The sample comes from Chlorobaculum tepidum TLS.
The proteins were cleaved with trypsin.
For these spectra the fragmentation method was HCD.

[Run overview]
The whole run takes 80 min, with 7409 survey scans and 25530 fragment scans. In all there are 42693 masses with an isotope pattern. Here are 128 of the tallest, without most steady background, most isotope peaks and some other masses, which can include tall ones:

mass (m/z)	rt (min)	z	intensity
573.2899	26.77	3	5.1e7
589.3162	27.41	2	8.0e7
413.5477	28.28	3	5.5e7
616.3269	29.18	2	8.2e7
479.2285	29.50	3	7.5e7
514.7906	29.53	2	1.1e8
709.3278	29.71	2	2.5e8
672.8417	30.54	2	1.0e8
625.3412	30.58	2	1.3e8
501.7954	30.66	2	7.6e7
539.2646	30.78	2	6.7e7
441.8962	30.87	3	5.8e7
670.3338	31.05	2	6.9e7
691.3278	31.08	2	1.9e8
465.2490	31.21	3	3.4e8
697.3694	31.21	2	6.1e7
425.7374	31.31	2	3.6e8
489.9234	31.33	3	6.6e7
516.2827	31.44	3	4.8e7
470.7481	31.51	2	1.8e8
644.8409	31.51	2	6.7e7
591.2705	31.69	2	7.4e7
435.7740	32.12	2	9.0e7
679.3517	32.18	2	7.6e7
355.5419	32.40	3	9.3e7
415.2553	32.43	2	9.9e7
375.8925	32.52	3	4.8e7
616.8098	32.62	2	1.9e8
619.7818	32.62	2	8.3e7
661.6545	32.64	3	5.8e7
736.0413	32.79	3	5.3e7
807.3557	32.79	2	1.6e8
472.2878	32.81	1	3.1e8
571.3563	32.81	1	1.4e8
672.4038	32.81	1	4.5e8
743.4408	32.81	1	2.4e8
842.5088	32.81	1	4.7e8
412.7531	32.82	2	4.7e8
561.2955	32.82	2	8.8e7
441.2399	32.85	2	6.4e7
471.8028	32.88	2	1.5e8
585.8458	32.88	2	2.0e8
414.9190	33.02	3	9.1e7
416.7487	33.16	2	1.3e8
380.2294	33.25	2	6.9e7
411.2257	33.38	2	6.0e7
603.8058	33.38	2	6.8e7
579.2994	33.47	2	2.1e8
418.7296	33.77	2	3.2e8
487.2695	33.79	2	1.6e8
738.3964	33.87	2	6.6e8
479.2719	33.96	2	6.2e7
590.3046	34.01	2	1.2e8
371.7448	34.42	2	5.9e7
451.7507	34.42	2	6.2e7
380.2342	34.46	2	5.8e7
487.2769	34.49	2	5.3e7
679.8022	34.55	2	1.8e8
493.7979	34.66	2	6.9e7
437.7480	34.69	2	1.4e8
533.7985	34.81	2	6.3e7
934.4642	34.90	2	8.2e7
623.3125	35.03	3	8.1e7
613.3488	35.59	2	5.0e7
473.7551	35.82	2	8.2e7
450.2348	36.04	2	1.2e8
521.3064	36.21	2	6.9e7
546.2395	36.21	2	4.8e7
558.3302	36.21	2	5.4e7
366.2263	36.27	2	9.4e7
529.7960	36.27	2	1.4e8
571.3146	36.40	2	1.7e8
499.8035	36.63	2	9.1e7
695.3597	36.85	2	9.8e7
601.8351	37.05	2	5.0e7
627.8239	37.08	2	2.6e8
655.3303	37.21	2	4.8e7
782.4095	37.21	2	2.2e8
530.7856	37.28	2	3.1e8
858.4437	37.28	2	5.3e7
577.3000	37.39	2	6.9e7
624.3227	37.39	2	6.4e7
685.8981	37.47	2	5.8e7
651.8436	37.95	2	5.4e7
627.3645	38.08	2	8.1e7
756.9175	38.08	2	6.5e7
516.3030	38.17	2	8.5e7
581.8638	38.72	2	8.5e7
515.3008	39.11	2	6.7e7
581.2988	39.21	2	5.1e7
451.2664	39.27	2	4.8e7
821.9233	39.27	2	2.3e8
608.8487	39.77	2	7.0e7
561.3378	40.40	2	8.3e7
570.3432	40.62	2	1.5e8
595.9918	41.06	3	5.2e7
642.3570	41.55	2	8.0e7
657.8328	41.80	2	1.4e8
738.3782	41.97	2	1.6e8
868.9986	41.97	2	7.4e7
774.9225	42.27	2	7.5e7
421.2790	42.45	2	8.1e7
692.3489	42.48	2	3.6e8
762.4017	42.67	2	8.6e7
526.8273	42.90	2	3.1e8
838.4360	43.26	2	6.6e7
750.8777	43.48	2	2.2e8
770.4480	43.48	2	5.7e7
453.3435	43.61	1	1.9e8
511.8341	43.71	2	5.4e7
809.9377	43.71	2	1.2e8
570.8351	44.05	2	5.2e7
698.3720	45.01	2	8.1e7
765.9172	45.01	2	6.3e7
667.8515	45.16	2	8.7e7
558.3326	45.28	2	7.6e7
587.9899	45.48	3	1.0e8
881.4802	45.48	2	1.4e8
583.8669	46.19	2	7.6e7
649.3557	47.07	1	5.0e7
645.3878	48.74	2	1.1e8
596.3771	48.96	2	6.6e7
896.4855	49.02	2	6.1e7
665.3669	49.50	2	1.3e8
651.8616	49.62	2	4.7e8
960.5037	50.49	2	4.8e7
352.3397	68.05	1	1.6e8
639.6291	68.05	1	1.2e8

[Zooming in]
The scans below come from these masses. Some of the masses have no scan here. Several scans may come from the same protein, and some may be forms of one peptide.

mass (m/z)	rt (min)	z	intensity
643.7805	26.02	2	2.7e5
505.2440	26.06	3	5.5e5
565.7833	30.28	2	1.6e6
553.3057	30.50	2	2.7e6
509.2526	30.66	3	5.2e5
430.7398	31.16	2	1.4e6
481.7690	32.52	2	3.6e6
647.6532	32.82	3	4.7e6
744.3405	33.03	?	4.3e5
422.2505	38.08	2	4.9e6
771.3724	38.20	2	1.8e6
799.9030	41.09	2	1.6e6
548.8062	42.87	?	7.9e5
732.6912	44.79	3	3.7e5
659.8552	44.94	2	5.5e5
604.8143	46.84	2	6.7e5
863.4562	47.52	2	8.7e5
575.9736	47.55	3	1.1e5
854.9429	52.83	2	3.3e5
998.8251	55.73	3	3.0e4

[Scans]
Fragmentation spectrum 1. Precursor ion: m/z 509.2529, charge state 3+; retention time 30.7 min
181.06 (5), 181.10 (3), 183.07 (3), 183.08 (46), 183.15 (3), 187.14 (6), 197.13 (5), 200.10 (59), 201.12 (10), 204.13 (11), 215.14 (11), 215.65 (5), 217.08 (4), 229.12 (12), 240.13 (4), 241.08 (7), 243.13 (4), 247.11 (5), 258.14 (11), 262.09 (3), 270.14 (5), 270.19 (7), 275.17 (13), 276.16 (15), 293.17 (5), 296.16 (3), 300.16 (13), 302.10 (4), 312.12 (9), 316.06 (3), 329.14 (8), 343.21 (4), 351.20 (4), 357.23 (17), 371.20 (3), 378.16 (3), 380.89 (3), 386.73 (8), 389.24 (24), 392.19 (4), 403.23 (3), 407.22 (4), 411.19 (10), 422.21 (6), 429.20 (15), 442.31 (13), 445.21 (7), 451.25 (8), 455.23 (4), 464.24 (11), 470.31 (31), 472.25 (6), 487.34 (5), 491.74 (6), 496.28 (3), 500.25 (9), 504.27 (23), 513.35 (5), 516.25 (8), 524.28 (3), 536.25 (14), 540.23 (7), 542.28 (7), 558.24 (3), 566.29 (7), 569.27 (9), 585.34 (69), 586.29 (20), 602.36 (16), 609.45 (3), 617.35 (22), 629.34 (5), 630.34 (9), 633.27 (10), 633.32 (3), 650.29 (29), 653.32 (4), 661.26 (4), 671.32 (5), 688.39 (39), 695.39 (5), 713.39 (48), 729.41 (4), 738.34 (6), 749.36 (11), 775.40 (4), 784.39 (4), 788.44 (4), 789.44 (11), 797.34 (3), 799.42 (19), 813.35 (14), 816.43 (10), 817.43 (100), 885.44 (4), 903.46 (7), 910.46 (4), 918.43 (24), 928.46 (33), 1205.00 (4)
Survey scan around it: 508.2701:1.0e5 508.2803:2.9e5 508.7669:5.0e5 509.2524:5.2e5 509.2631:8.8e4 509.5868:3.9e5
Matched peaks:
- 204.13: y2+ +GK
- 275.17: y3+ +A
- 422.21: y4+ +M[Oxidation]
- 536.25: y5+ +N
- 650.29: y6+ +N
- 813.35: y7+ +Y
- 270.19: b2+ +RI
- 357.23: b3+ +S
- 470.31: b4+ +L
- 585.34: b5+ +D
- 293.17: b5++
- 713.39: b6+ +Q
- 258.14: y3-NH3+
- 472.25: y5-CH4SO+
- 586.29: y6-CH4SO+
- 633.27: y6-NH3+
- 749.36: y7-CH4SO+
- 695.39: b6-H2O+
- 442.31: a4+
Suggested sequence: RISLDQYNNM[Oxidation]AGK (confidence 99%)
Looks chimeric with: AQEALDLEK [z=2] - b2+ 200.10, y2+ 276.16, b3+ 329.14, y3+ 389.24, y4+ 504.27, y5+ 617.35, y6+ 688.39, y7+ 817.43

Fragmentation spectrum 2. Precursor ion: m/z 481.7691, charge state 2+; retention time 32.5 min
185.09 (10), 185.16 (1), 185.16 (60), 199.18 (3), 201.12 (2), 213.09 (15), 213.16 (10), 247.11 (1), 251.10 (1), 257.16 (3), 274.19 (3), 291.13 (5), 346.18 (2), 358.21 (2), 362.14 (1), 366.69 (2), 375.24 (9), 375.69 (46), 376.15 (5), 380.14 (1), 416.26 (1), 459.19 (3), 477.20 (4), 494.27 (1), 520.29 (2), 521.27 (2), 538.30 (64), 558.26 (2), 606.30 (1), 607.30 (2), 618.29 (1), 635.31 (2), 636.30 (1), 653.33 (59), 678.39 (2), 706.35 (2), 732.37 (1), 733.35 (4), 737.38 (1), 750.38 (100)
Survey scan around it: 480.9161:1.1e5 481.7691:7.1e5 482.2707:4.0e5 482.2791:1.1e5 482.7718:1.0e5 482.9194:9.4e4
Matched peaks:
- 274.19: y2+ +VR
- 375.24: y3+ +T
- 538.30: y4+ +Y
- 653.33: y5+ +D
- 750.38: y6+ +P
- 375.69: y6++
- 213.16: b2+ +VI
- 257.16: y2-NH3+
- 358.21: y3-NH3+
- 520.29: y4-H2O+
- 521.27: y4-NH3+
- 635.31: y5-H2O+
- 636.30: y5-NH3+
- 732.37: y6-H2O+
- 733.35: y6-NH3+
- 366.69: y6-H2O++
- 185.16: a2+
- 185.09: PD-CO internal
- 201.12: TV internal
- 213.09: PD internal
- 362.14: DYT-H2O internal
- 376.15: PDY internal
- 380.14: DYT internal
- 477.20: PDYT internal
Suggested sequence: VIPDYTVR (confidence 99%)

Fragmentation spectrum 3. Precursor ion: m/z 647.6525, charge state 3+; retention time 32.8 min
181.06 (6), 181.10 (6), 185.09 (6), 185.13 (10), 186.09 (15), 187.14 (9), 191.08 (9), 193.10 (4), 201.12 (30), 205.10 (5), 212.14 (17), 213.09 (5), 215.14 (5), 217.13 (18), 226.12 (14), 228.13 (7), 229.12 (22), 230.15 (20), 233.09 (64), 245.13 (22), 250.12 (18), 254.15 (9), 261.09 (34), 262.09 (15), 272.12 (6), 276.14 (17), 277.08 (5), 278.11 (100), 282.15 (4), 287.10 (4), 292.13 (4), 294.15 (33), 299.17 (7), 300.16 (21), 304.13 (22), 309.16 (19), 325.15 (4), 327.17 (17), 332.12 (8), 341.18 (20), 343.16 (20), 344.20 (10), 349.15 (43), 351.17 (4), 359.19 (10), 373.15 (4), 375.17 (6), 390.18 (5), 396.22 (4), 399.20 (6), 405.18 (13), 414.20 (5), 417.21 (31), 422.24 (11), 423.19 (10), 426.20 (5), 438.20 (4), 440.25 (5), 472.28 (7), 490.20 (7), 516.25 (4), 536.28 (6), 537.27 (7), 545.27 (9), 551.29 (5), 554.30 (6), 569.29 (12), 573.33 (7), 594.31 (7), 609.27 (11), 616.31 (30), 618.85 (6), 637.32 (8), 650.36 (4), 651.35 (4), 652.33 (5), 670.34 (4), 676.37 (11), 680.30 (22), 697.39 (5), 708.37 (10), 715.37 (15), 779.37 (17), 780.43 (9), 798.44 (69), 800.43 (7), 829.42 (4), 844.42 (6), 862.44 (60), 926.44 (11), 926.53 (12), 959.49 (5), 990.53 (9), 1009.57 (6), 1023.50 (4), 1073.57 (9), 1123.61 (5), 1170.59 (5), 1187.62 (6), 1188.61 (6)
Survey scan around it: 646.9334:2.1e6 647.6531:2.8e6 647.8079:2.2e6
Matched peaks:
- 294.15: y2+ +M[Oxidation]K
- 423.19: y3+ +E
- 536.28: y4+ +I
- 637.32: y5+ +T
- 862.44: y7+ +PQ
- 990.53: y8+ +K
- 278.11: b2+ +YN
- 349.15: b3+ +A
- 230.15: y2-CH4SO+
- 276.14: y2-H2O+
- 359.19: y3-CH4SO+
- 405.18: y3-H2O+
- 472.28: y4-CH4SO+
- 573.33: y5-CH4SO+
- 798.44: y7-CH4SO+
- 844.42: y7-H2O+
- 926.53: y8-CH4SO+
- 1073.57: y9-CH4SO+
- 1187.62: y10-CH4SO+
- 261.09: b2-NH3+
- 332.12: b3-NH3+
- 250.12: a2+
- 299.17: NAI internal
- 300.16: AID internal
- 309.16: PQT-H2O internal
- 327.17: PQT internal
- 343.16: DLN internal
- 375.17: LNM[Oxidation] internal
- 390.18: NM[Oxidation]K internal
- 414.20: NAID internal
- 440.25: PQTI internal
- 490.20: DLNM[Oxidation] internal
- 569.29: PQTIE internal
- 1188.61: y10-CH4SO+ isotope
Suggested sequence: YNAIDLNM[Oxidation]KPQTIEM[Oxidation]K (confidence 99%)
Looks chimeric with: VGDPFVAGNSM[Oxidation]GK [z=2] - b3+ 272.12, y3+ 351.17, y4+ 438.20, b5+ 516.25, y6+ 609.27, y7+ 680.30, y8+ 779.37, y9+ 926.44, y10+ 1023.50

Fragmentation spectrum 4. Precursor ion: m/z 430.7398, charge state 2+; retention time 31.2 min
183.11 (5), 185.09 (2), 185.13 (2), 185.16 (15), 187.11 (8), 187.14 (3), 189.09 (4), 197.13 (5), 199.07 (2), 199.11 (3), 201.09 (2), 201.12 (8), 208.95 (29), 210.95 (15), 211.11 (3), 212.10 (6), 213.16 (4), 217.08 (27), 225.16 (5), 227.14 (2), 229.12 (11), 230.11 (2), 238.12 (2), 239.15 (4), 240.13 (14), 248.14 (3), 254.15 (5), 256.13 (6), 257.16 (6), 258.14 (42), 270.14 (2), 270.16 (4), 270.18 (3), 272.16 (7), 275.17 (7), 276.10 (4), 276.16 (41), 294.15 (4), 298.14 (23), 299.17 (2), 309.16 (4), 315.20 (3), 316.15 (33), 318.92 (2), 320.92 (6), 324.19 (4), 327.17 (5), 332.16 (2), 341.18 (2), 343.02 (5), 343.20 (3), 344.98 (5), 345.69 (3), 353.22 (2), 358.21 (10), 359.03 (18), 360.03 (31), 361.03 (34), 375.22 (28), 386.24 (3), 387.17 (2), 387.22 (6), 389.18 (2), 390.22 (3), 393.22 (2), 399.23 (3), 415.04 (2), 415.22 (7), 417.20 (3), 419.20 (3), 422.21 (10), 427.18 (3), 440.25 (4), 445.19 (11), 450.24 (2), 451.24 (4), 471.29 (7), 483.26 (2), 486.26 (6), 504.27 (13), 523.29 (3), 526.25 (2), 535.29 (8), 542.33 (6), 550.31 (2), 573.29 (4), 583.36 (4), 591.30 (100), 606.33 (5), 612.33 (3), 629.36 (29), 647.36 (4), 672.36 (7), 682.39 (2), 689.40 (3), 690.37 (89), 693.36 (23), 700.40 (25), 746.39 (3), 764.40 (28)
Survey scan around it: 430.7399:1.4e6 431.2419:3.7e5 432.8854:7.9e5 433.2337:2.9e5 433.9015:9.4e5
Matched peaks:
- 276.16: y2+ +EK
- 375.22: y3+ +V
- 504.27: y4+ +E
- 591.30: y5+ +S
- 690.37: y6+ +V
- 345.69: y6++
- 270.18: b3+ +GLV
- 486.26: b5+ +SE
- 258.14: y2-H2O+
- 573.29: y5-H2O+
- 672.36: y6-H2O+
- 393.22: y7-H2O++
- 298.14: VSE-H2O internal
- 316.15: VSE internal
- 415.22: VSEV internal
- 445.19: SEVE internal
Suggested sequence: GLVSEVEK (confidence 99%)

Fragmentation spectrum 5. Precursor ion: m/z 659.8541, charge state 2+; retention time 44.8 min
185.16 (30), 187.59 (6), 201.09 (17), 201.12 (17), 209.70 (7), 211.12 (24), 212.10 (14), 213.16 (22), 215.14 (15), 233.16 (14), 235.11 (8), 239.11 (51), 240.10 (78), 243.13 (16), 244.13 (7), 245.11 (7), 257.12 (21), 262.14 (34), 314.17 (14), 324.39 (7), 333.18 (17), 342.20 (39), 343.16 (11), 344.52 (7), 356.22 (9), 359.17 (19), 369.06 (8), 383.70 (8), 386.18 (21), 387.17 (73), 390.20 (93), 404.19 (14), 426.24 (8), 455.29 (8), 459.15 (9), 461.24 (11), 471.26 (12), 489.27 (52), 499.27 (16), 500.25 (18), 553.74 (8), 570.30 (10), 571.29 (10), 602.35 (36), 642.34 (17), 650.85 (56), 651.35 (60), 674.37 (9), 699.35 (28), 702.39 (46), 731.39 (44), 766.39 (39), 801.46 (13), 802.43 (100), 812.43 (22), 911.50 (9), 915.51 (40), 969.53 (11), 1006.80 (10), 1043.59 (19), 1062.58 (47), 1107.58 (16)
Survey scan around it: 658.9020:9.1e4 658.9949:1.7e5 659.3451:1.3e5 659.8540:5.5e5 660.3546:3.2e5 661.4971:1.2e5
Matched peaks:
- 262.14: y2+ +DK
- 333.18: y3+ +A
- 390.20: y4+ +G
- 489.27: y5+ +V
- 602.35: y6+ +L
- 731.39: y7+ +E
- 802.43: y8+ +A
- 915.51: y9+ +L
- 1062.58: y10+ +F
- 257.12: b2+ +QQ
- 404.19: b3+ +F
- 244.13: y2-H2O+
- 245.11: y2-NH3+
- 471.26: y5-H2O+
- 239.11: b2-H2O+
- 240.10: b2-NH3+
- 386.18: b3-H2O+
- 387.17: b3-NH3+
- 499.27: b4-H2O+
- 500.25: b4-NH3+
- 570.30: b5-H2O+
- 571.29: b5-NH3+
- 699.35: b6-H2O+
- 812.43: b7-H2O+
- 911.50: b8-H2O+
- 650.85: precursor-H2O++
- 185.16: LV-CO internal
- 201.09: AE internal
- 213.16: LV internal
- 215.14: EL-CO internal
- 243.13: EL internal
- 314.17: LAE internal
- 342.20: ELV internal
- 343.16: VGAD internal
- 461.24: FLAE internal
- 651.35: precursor-H2O++ isotope
Suggested sequence: QQFLAELVGADK (confidence 99%)

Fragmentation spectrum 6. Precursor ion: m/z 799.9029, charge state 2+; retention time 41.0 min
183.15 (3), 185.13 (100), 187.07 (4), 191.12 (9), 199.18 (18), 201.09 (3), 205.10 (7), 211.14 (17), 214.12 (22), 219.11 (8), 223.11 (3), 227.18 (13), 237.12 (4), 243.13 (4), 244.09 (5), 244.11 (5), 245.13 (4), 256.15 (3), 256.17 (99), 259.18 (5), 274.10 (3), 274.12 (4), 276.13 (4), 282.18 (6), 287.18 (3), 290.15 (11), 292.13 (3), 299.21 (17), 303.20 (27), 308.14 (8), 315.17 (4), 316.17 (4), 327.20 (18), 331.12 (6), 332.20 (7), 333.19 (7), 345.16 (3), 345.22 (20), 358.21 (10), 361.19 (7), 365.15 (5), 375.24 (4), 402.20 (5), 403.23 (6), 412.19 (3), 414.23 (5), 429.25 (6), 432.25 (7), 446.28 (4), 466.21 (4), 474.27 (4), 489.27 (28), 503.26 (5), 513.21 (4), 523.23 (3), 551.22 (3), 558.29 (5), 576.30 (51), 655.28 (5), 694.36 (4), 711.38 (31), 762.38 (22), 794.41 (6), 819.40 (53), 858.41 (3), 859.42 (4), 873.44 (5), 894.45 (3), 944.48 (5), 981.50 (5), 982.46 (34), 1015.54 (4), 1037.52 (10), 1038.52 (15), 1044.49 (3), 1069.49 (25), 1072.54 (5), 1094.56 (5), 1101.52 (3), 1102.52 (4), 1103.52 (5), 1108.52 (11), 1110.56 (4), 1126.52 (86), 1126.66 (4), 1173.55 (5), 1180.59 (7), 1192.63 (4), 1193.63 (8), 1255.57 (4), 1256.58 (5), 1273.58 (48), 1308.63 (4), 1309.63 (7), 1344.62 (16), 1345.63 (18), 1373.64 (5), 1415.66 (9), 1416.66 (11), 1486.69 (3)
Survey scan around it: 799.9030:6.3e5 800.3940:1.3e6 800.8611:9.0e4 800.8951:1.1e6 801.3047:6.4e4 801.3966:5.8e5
Matched peaks:
- 345.22: y3+ +GIR
- 711.38: y7+
- 858.41: y8+ +M[Oxidation]
- 1044.49: y9+ +W
- 1101.52: y10+ +G
- 227.18: b2+ +LL
- 694.36: y7-NH3+
- 794.41: y8-CH4SO+
- 1037.52: y10-CH4SO+
- 1308.63: y13-CH4SO+
- 199.18: a2+
Suggested sequence: LLEAAGWM[Oxidation]PGPDGIR (confidence 90%)
Looks chimeric with: LAAAFGSYGWSGEGVK [z=2] - b2+ 185.13, b3+ 256.17, y3+ 303.20, b4+ 327.20, y4+ 432.25, b5+ 474.27, y5+ 489.27, y6+ 576.30, y7+ 762.38, y8+ 819.40, y9+ 982.46, y10+ 1069.49, y11+ 1126.52, y12+ 1273.58, y13+ 1344.62, y14+ 1415.66, y15+ 1486.69

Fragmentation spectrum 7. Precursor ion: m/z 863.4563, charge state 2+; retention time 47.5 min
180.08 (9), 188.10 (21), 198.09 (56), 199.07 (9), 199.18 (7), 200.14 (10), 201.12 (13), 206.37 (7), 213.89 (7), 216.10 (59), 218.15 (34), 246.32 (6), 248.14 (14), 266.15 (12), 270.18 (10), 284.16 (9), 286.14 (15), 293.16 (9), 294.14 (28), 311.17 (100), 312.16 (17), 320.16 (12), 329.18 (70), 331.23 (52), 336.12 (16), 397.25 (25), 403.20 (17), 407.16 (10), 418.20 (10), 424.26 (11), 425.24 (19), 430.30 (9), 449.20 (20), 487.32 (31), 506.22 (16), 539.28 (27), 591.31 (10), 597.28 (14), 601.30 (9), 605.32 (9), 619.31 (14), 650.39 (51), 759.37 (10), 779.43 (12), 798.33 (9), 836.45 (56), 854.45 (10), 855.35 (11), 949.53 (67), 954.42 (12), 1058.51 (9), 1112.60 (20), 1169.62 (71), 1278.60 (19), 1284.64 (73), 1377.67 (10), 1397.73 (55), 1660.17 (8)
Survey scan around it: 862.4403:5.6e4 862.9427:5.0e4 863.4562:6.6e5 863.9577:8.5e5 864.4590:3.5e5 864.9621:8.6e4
Matched peaks:
- 218.15: y2+ +AK
- 331.23: y3+ +L
- 430.30: y4+ +V
- 487.32: y5+ +G
- 650.39: y6+ +Y
- 779.43: y7+ +E
- 836.45: y8+ +G
- 949.53: y9+ +L
- 1112.60: y10+ +Y
- 1169.62: y11+ +G
- 1284.64: y12+ +D
- 1397.73: y13+ +I
- 216.10: b2+ +QS
- 329.18: b3+ +I
- 200.14: y2-H2O+
- 201.12: y2-NH3+
- 198.09: b2-H2O+
- 199.07: b2-NH3+
- 311.17: b3-H2O+
- 312.16: b3-NH3+
- 424.26: b4-H2O+
- 425.24: b4-NH3+
- 539.28: b5-H2O+
- 597.28: b6-NH3+
- 759.37: b7-H2O+
- 1058.51: b10-H2O+
- 1278.60: b12-H2O+
- 1377.67: b13-H2O+
- 188.10: a2+
- 854.45: precursor-H2O++
- 270.18: GVL internal
- 286.14: IDG internal
- 320.16: YGV internal
- 336.12: DGY internal
- 407.16: GEYG internal
- 449.20: IDGY internal
Suggested sequence: QSIIDGYLGEYGVLAK (confidence 99%)

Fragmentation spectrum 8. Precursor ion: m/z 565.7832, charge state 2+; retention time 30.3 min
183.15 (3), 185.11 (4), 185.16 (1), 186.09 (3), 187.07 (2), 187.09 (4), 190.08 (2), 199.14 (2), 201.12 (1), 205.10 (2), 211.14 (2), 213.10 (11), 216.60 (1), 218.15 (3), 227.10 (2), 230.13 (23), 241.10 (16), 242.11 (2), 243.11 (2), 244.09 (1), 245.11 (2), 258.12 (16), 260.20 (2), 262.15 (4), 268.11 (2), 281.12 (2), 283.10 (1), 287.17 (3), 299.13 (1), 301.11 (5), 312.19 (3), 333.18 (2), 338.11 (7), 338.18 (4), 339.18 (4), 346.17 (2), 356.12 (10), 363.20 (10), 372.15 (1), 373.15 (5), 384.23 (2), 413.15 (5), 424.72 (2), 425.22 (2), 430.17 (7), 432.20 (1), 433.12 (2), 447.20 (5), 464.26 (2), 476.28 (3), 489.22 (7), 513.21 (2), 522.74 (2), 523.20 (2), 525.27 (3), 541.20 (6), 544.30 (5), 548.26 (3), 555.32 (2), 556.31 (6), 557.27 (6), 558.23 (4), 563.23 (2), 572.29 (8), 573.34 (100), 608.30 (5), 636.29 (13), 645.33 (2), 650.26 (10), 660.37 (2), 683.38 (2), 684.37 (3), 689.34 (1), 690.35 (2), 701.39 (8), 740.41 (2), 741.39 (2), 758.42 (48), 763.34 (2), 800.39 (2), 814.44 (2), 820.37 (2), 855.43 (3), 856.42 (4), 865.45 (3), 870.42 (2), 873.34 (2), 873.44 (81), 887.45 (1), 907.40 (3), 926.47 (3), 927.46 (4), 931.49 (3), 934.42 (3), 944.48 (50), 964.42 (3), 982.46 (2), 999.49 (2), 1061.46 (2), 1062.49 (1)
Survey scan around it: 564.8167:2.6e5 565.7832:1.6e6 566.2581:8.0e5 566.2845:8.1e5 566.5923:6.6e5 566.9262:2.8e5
Matched peaks:
- 262.15: y2+ +SR
- 363.20: y3+ +T
- 476.28: y4+ +I
- 573.34: y5+ +P
- 287.17: y5++
- 701.39: y6+ +Q
- 758.42: y7+ +G
- 873.44: y8+ +D
- 944.48: y9+ +A
- 258.12: b2+ +WA
- 373.15: b3+ +D
- 430.17: b4+ +G
- 558.23: b5+ +Q
- 346.17: y3-NH3+
- 555.32: y5-H2O+
- 556.31: y5-NH3+
- 683.38: y6-H2O+
- 684.37: y6-NH3+
- 740.41: y7-H2O+
- 741.39: y7-NH3+
- 855.43: y8-H2O+
- 856.42: y8-NH3+
- 926.47: y9-H2O+
- 927.46: y9-NH3+
- 541.20: b5-NH3+
- 230.13: a2+
- 557.27: precursor-NH3++
- 183.15: PI-CO internal
- 186.09: GQ internal
- 187.07: AD internal
- 211.14: PI internal
- 244.09: ADG internal
- 301.11: DGQ internal
- 312.19: PIT internal
- 372.15: ADGQ internal
Suggested sequence: WADGQPITSR (confidence 99%)

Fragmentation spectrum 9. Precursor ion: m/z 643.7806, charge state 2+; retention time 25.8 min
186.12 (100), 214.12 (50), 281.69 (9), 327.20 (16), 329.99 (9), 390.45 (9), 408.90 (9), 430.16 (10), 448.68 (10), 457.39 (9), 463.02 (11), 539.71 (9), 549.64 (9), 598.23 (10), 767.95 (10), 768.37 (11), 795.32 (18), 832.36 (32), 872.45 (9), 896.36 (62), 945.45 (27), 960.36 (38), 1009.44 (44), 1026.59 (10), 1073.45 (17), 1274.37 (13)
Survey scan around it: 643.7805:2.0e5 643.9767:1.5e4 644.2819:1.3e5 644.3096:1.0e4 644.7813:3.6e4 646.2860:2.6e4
Matched peaks:
- 598.23: y4+
- 430.16: y6++ +NM[Oxidation]
- 960.36: y7+ +T
- 1073.45: y8+ +I
- 214.12: b2+ +NV
- 327.20: b3+ +I
- 795.32: y6-CH4SO+
- 896.36: y7-CH4SO+
- 1009.44: y8-CH4SO+
- 186.12: a2+
Suggested sequence: NVITNM[Oxidation]MM[Dioxidation]ER (confidence 20%); NVITNM[Oxidation]M[Dioxidation]MER (confidence 20%)

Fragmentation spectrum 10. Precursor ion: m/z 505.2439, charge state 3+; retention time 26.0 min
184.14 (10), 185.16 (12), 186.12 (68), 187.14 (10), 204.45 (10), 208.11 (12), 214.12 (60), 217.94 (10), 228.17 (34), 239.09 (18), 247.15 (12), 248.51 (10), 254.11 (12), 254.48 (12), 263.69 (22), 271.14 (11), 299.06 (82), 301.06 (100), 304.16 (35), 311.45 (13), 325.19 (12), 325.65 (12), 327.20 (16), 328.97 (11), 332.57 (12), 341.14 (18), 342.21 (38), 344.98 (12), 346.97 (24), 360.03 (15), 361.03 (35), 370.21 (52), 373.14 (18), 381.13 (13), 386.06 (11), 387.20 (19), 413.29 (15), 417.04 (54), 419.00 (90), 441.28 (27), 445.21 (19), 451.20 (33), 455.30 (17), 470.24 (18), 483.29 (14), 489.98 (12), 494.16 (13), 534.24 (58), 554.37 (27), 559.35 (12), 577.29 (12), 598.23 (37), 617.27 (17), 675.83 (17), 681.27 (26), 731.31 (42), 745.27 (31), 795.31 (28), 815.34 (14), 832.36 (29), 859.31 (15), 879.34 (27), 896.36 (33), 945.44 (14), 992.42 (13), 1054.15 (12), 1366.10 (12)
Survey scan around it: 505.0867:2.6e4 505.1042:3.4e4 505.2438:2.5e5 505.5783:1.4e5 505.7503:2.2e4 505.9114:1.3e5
Matched peaks:
- 304.16: y2+ +ER
- 598.23: y4+ +MM[Dioxidation]
- 745.27: y5+ +M[Oxidation]
- 373.14: y5++
- 859.31: y6+ +N
- 228.17: b2+ +VK
- 342.21: b3+ +N
- 441.28: b4+ +V
- 554.37: b5+ +I
- 681.27: y5-CH4SO+
- 341.14: y5-CH4SO++
- 795.31: y6-CH4SO+
- 896.36: y7-CH4SO+
- 325.19: b3-NH3+
- 413.29: a4+
Suggested sequence: VKNVITNM[Oxidation]MM[Dioxidation]ER (confidence 45%); VKNVITNM[Oxidation]M[Dioxidation]MER (confidence 35%); VKNVITNMM[Dioxidation]M[Oxidation]ER (confidence 5%)

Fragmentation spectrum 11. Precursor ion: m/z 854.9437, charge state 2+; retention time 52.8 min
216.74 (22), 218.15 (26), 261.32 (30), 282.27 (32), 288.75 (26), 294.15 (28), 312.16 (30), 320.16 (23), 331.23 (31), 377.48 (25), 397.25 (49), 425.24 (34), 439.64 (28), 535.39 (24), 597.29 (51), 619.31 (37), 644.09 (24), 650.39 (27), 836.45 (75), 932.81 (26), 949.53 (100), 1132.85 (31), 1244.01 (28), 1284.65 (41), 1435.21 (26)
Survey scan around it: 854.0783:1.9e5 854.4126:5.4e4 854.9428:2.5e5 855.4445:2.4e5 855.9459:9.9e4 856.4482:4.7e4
Compared with scan 7, the neutral mass is about 17.03 Da lighter. The peaks in common include that scan's y2+, y3+, y6+, y8+, y9+ and y12+. Shifted by that mass: scan 7's b3+ to 312.16.
Matched peaks:
- 218.15: y2+ +AK
- 331.23: y3+ +L
- 650.39: y6+ +YGV
- 836.45: y8+ +GE
- 949.53: y9+ +L
- 1284.65: y12+ +DGY
- 312.16: b3+ +[Gln->pyro-Glu]-QSI
- 425.24: b4+ +I
- 597.29: b6+ +DG
- 294.15: b3-H2O+
- 397.25: a4+
- 320.16: YGV internal
Suggested sequence: [Gln->pyro-Glu]-QSIIDGYLGEYGVLAK (confidence 99%)

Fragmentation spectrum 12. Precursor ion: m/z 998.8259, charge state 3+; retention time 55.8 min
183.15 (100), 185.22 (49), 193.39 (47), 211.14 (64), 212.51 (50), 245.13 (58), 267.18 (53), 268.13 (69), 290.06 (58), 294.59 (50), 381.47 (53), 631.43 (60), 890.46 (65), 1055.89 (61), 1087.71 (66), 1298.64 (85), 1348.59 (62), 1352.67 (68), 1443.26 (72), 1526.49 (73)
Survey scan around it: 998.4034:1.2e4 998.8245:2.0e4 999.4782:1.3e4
Matched peaks: none made
Suggested sequence: unassigned

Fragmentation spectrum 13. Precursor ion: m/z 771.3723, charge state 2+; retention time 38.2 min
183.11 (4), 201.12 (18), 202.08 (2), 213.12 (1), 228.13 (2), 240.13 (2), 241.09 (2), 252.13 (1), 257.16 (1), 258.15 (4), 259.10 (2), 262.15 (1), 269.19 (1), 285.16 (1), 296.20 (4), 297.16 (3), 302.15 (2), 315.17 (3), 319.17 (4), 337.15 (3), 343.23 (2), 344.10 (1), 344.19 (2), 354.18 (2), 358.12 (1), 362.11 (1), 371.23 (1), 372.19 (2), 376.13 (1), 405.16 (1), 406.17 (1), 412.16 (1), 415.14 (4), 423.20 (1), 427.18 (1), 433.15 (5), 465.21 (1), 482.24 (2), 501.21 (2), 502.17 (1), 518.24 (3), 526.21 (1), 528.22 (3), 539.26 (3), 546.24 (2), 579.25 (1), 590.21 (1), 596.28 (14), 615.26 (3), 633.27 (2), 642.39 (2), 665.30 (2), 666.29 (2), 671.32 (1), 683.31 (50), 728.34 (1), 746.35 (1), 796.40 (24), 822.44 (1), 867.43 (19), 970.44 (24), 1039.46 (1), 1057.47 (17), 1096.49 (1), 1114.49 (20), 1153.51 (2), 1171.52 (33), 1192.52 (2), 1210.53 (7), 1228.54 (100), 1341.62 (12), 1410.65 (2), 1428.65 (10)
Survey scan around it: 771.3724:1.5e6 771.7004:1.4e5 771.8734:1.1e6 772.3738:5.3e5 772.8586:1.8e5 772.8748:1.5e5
Matched peaks:
- 1228.54: y10+
- 1341.62: y11+ +L
- 671.32: y11++
- 1428.65: y12+ +S
- 201.12: b2+ +IS
- 1096.49: y9-NH3+
- 1210.53: y10-H2O+
- 1410.65: y12-H2O+
- 183.11: b2-H2O+
- 296.20: b3-H2O+
- 257.16: AGK internal
- 406.17: QYN internal
Suggested sequence: ISLDQYNNM[Dioxidation]AGKR (confidence 30%)

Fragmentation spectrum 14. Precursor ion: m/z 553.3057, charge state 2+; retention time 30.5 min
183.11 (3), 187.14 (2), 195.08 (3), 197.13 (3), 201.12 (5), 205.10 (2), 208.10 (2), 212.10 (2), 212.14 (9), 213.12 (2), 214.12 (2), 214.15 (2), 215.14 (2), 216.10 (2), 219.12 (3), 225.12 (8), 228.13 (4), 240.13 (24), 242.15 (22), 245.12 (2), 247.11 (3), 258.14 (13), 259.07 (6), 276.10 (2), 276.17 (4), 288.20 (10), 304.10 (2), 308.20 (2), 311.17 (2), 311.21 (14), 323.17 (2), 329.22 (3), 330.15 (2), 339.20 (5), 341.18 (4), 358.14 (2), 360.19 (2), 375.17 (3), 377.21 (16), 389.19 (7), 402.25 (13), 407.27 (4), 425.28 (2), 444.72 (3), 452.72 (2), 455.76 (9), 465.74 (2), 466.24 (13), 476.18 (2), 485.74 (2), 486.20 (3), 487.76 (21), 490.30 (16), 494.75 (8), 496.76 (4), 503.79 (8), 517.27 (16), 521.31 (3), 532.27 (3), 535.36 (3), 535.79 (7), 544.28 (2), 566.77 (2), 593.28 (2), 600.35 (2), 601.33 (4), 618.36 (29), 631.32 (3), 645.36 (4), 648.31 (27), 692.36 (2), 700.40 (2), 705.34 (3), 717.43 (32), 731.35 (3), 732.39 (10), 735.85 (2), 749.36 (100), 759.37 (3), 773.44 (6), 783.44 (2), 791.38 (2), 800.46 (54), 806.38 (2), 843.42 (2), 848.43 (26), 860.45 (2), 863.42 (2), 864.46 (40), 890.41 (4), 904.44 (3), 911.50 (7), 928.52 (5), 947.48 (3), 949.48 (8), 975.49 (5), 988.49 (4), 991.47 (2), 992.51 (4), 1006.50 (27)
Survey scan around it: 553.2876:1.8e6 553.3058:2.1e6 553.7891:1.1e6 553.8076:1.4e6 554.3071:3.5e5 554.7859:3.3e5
Matched peaks:
- 276.17: y2+ +TR
- 377.21: y3+ +T
- 490.30: y4+ +I
- 618.36: y5+ +Q
- 717.43: y6+ +V
- 864.46: y7+ +M[Oxidation]
- 992.51: y8+ +Q
- 496.76: y8++
- 242.15: b2+ +IQ
- 389.19: b3+ +M[Oxidation]
- 360.19: y3-NH3+
- 600.35: y5-H2O+
- 601.33: y5-NH3+
- 700.40: y6-NH3+
- 800.46: y7-CH4SO+
- 928.52: y8-CH4SO+
- 975.49: y8-NH3+
- 487.76: y8-H2O++
- 225.12: b2-NH3+
- 214.15: a2+
- 521.31: precursor-CH4SO++
- 375.17: QM[Oxidation]V internal
Suggested sequence: IQM[Oxidation]VQITTR (confidence 99%)

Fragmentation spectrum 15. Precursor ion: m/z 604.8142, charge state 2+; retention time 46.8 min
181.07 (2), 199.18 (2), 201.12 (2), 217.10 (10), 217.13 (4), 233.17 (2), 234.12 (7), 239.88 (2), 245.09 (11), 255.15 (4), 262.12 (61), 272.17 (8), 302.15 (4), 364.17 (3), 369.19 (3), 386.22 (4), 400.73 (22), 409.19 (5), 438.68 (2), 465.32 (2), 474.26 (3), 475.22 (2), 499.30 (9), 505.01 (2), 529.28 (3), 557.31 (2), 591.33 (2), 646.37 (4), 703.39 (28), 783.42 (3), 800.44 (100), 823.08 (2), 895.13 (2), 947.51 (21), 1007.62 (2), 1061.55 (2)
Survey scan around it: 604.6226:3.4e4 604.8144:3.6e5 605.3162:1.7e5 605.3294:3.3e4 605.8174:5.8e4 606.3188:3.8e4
Matched peaks:
- 272.17: y2+ +PR
- 386.22: y3+ +N
- 499.30: y4+ +I
- 646.37: y5+ +F
- 703.39: y6+ +G
- 800.44: y7+ +P
- 400.73: y7++
- 947.51: y8+ +F
- 474.26: y8++
- 1061.55: y9+ +N
- 262.12: b2+ +FN
- 409.19: b3+ +F
- 255.15: y2-NH3+
- 369.19: y3-NH3+
- 783.42: y7-NH3+
- 245.09: b2-NH3+
- 234.12: a2+
- 302.15: FPG internal
- 529.28: PGFIN internal
Suggested sequence: FNFPGFINPR (confidence 99%)

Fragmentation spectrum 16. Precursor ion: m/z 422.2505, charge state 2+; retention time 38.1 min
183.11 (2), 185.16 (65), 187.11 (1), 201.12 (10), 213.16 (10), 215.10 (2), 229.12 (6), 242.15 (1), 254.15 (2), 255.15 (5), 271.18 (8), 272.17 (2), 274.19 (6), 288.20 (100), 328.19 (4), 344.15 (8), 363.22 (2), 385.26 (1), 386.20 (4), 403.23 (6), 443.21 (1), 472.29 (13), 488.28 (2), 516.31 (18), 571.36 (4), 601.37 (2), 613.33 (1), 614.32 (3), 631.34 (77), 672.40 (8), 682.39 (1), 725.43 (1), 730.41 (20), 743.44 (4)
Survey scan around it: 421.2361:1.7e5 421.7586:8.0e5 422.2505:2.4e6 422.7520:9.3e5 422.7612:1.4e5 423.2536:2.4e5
Matched peaks:
- 288.20: y2+ +LR
- 403.23: y3+ +D
- 516.31: y4+ +I
- 631.34: y5+ +D
- 730.41: y6+ +V
- 213.16: b2+ +LV
- 328.19: b3+ +D
- 271.18: y2-NH3+
- 386.20: y3-NH3+
- 613.33: y5-H2O+
- 614.32: y5-NH3+
- 185.16: a2+
- 187.11: VD-CO internal
- 201.12: DI-CO internal
- 215.10: VD internal
- 229.12: DI internal
- 344.15: DID internal
- 443.21: VDID internal
Suggested sequence: LVDIDLR (confidence 99%)

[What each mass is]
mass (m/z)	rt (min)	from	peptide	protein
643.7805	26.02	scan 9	NVITNM[Oxidation]MM[Dioxidation]ER (only a guess)	hdrA-1, if the peptide is right
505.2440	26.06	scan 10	VKNVITNM[Oxidation]MM[Dioxidation]ER (site uncertain)	hdrA-1
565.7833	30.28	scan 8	WADGQPITSR	Peptide ABC transporter, periplasmic peptide-binding protein (Q8KBZ8)
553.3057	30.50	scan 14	IQM[Oxidation]VQITTR	PSP1 C-terminal domain-containing protein (Q8KDS6)
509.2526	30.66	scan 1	RISLDQYNNM[Oxidation]AGK	PSP1 C-terminal domain-containing protein (Q8KDS6)
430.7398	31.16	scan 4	GLVSEVEK	PSP1 C-terminal domain-containing protein (Q8KDS6)
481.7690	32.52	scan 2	VIPDYTVR	Peptide ABC transporter, periplasmic peptide-binding protein (Q8KBZ8)
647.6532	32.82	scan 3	YNAIDLNM[Oxidation]KPQTIEM[Oxidation]K	hdrA-1
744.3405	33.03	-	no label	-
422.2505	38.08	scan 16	LVDIDLR	PSP1 C-terminal domain-containing protein (Q8KDS6)
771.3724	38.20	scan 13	ISLDQYNNM[Dioxidation]AGKR (only a guess)	PSP1 C-terminal domain-containing protein (Q8KDS6), if the peptide is right
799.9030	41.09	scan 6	LLEAAGWM[Oxidation]PGPDGIR	Peptide ABC transporter, periplasmic peptide-binding protein (Q8KBZ8)
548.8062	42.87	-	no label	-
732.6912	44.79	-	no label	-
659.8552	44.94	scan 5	QQFLAELVGADK	Peptide ABC transporter, periplasmic peptide-binding protein (Q8KBZ8)
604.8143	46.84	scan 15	FNFPGFINPR	Peptide ABC transporter, periplasmic peptide-binding protein (Q8KBZ8)
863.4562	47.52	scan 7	QSIIDGYLGEYGVLAK	Peptide ABC transporter, periplasmic peptide-binding protein (Q8KBZ8)
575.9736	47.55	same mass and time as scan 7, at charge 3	QSIIDGYLGEYGVLAK	Peptide ABC transporter, periplasmic peptide-binding protein (Q8KBZ8)
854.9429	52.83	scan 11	[Gln->pyro-Glu]-QSIIDGYLGEYGVLAK	Peptide ABC transporter, periplasmic peptide-binding protein (Q8KBZ8)
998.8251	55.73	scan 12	no label	-

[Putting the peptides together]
- Scans 1, 4, 14 and 16: 4 peptides of PSP1 C-terminal domain-containing protein (CT0968, Q8KDS6). These scans cover residues 98-105, 148-154, 187-195 and 315-327 of its 333 residues. Scan 13 may belong here too.
- Scans 2, 5, 6, 7, 8, 11 and 15: 6 peptides of Peptide ABC transporter, periplasmic peptide-binding protein (CT1632, Q8KBZ8). These scans cover residues 88-97, 116-127, 228-235, 316-331, 359-373 and 458-467 of its 542 residues.
- Scans 3 and 10: 2 peptides of Heterodisulfide reductase, subunit A (hdrA-1, Q8KE26). These scans cover residues 166-181 and 207-218 of its 413 residues. Scan 9 may belong here too.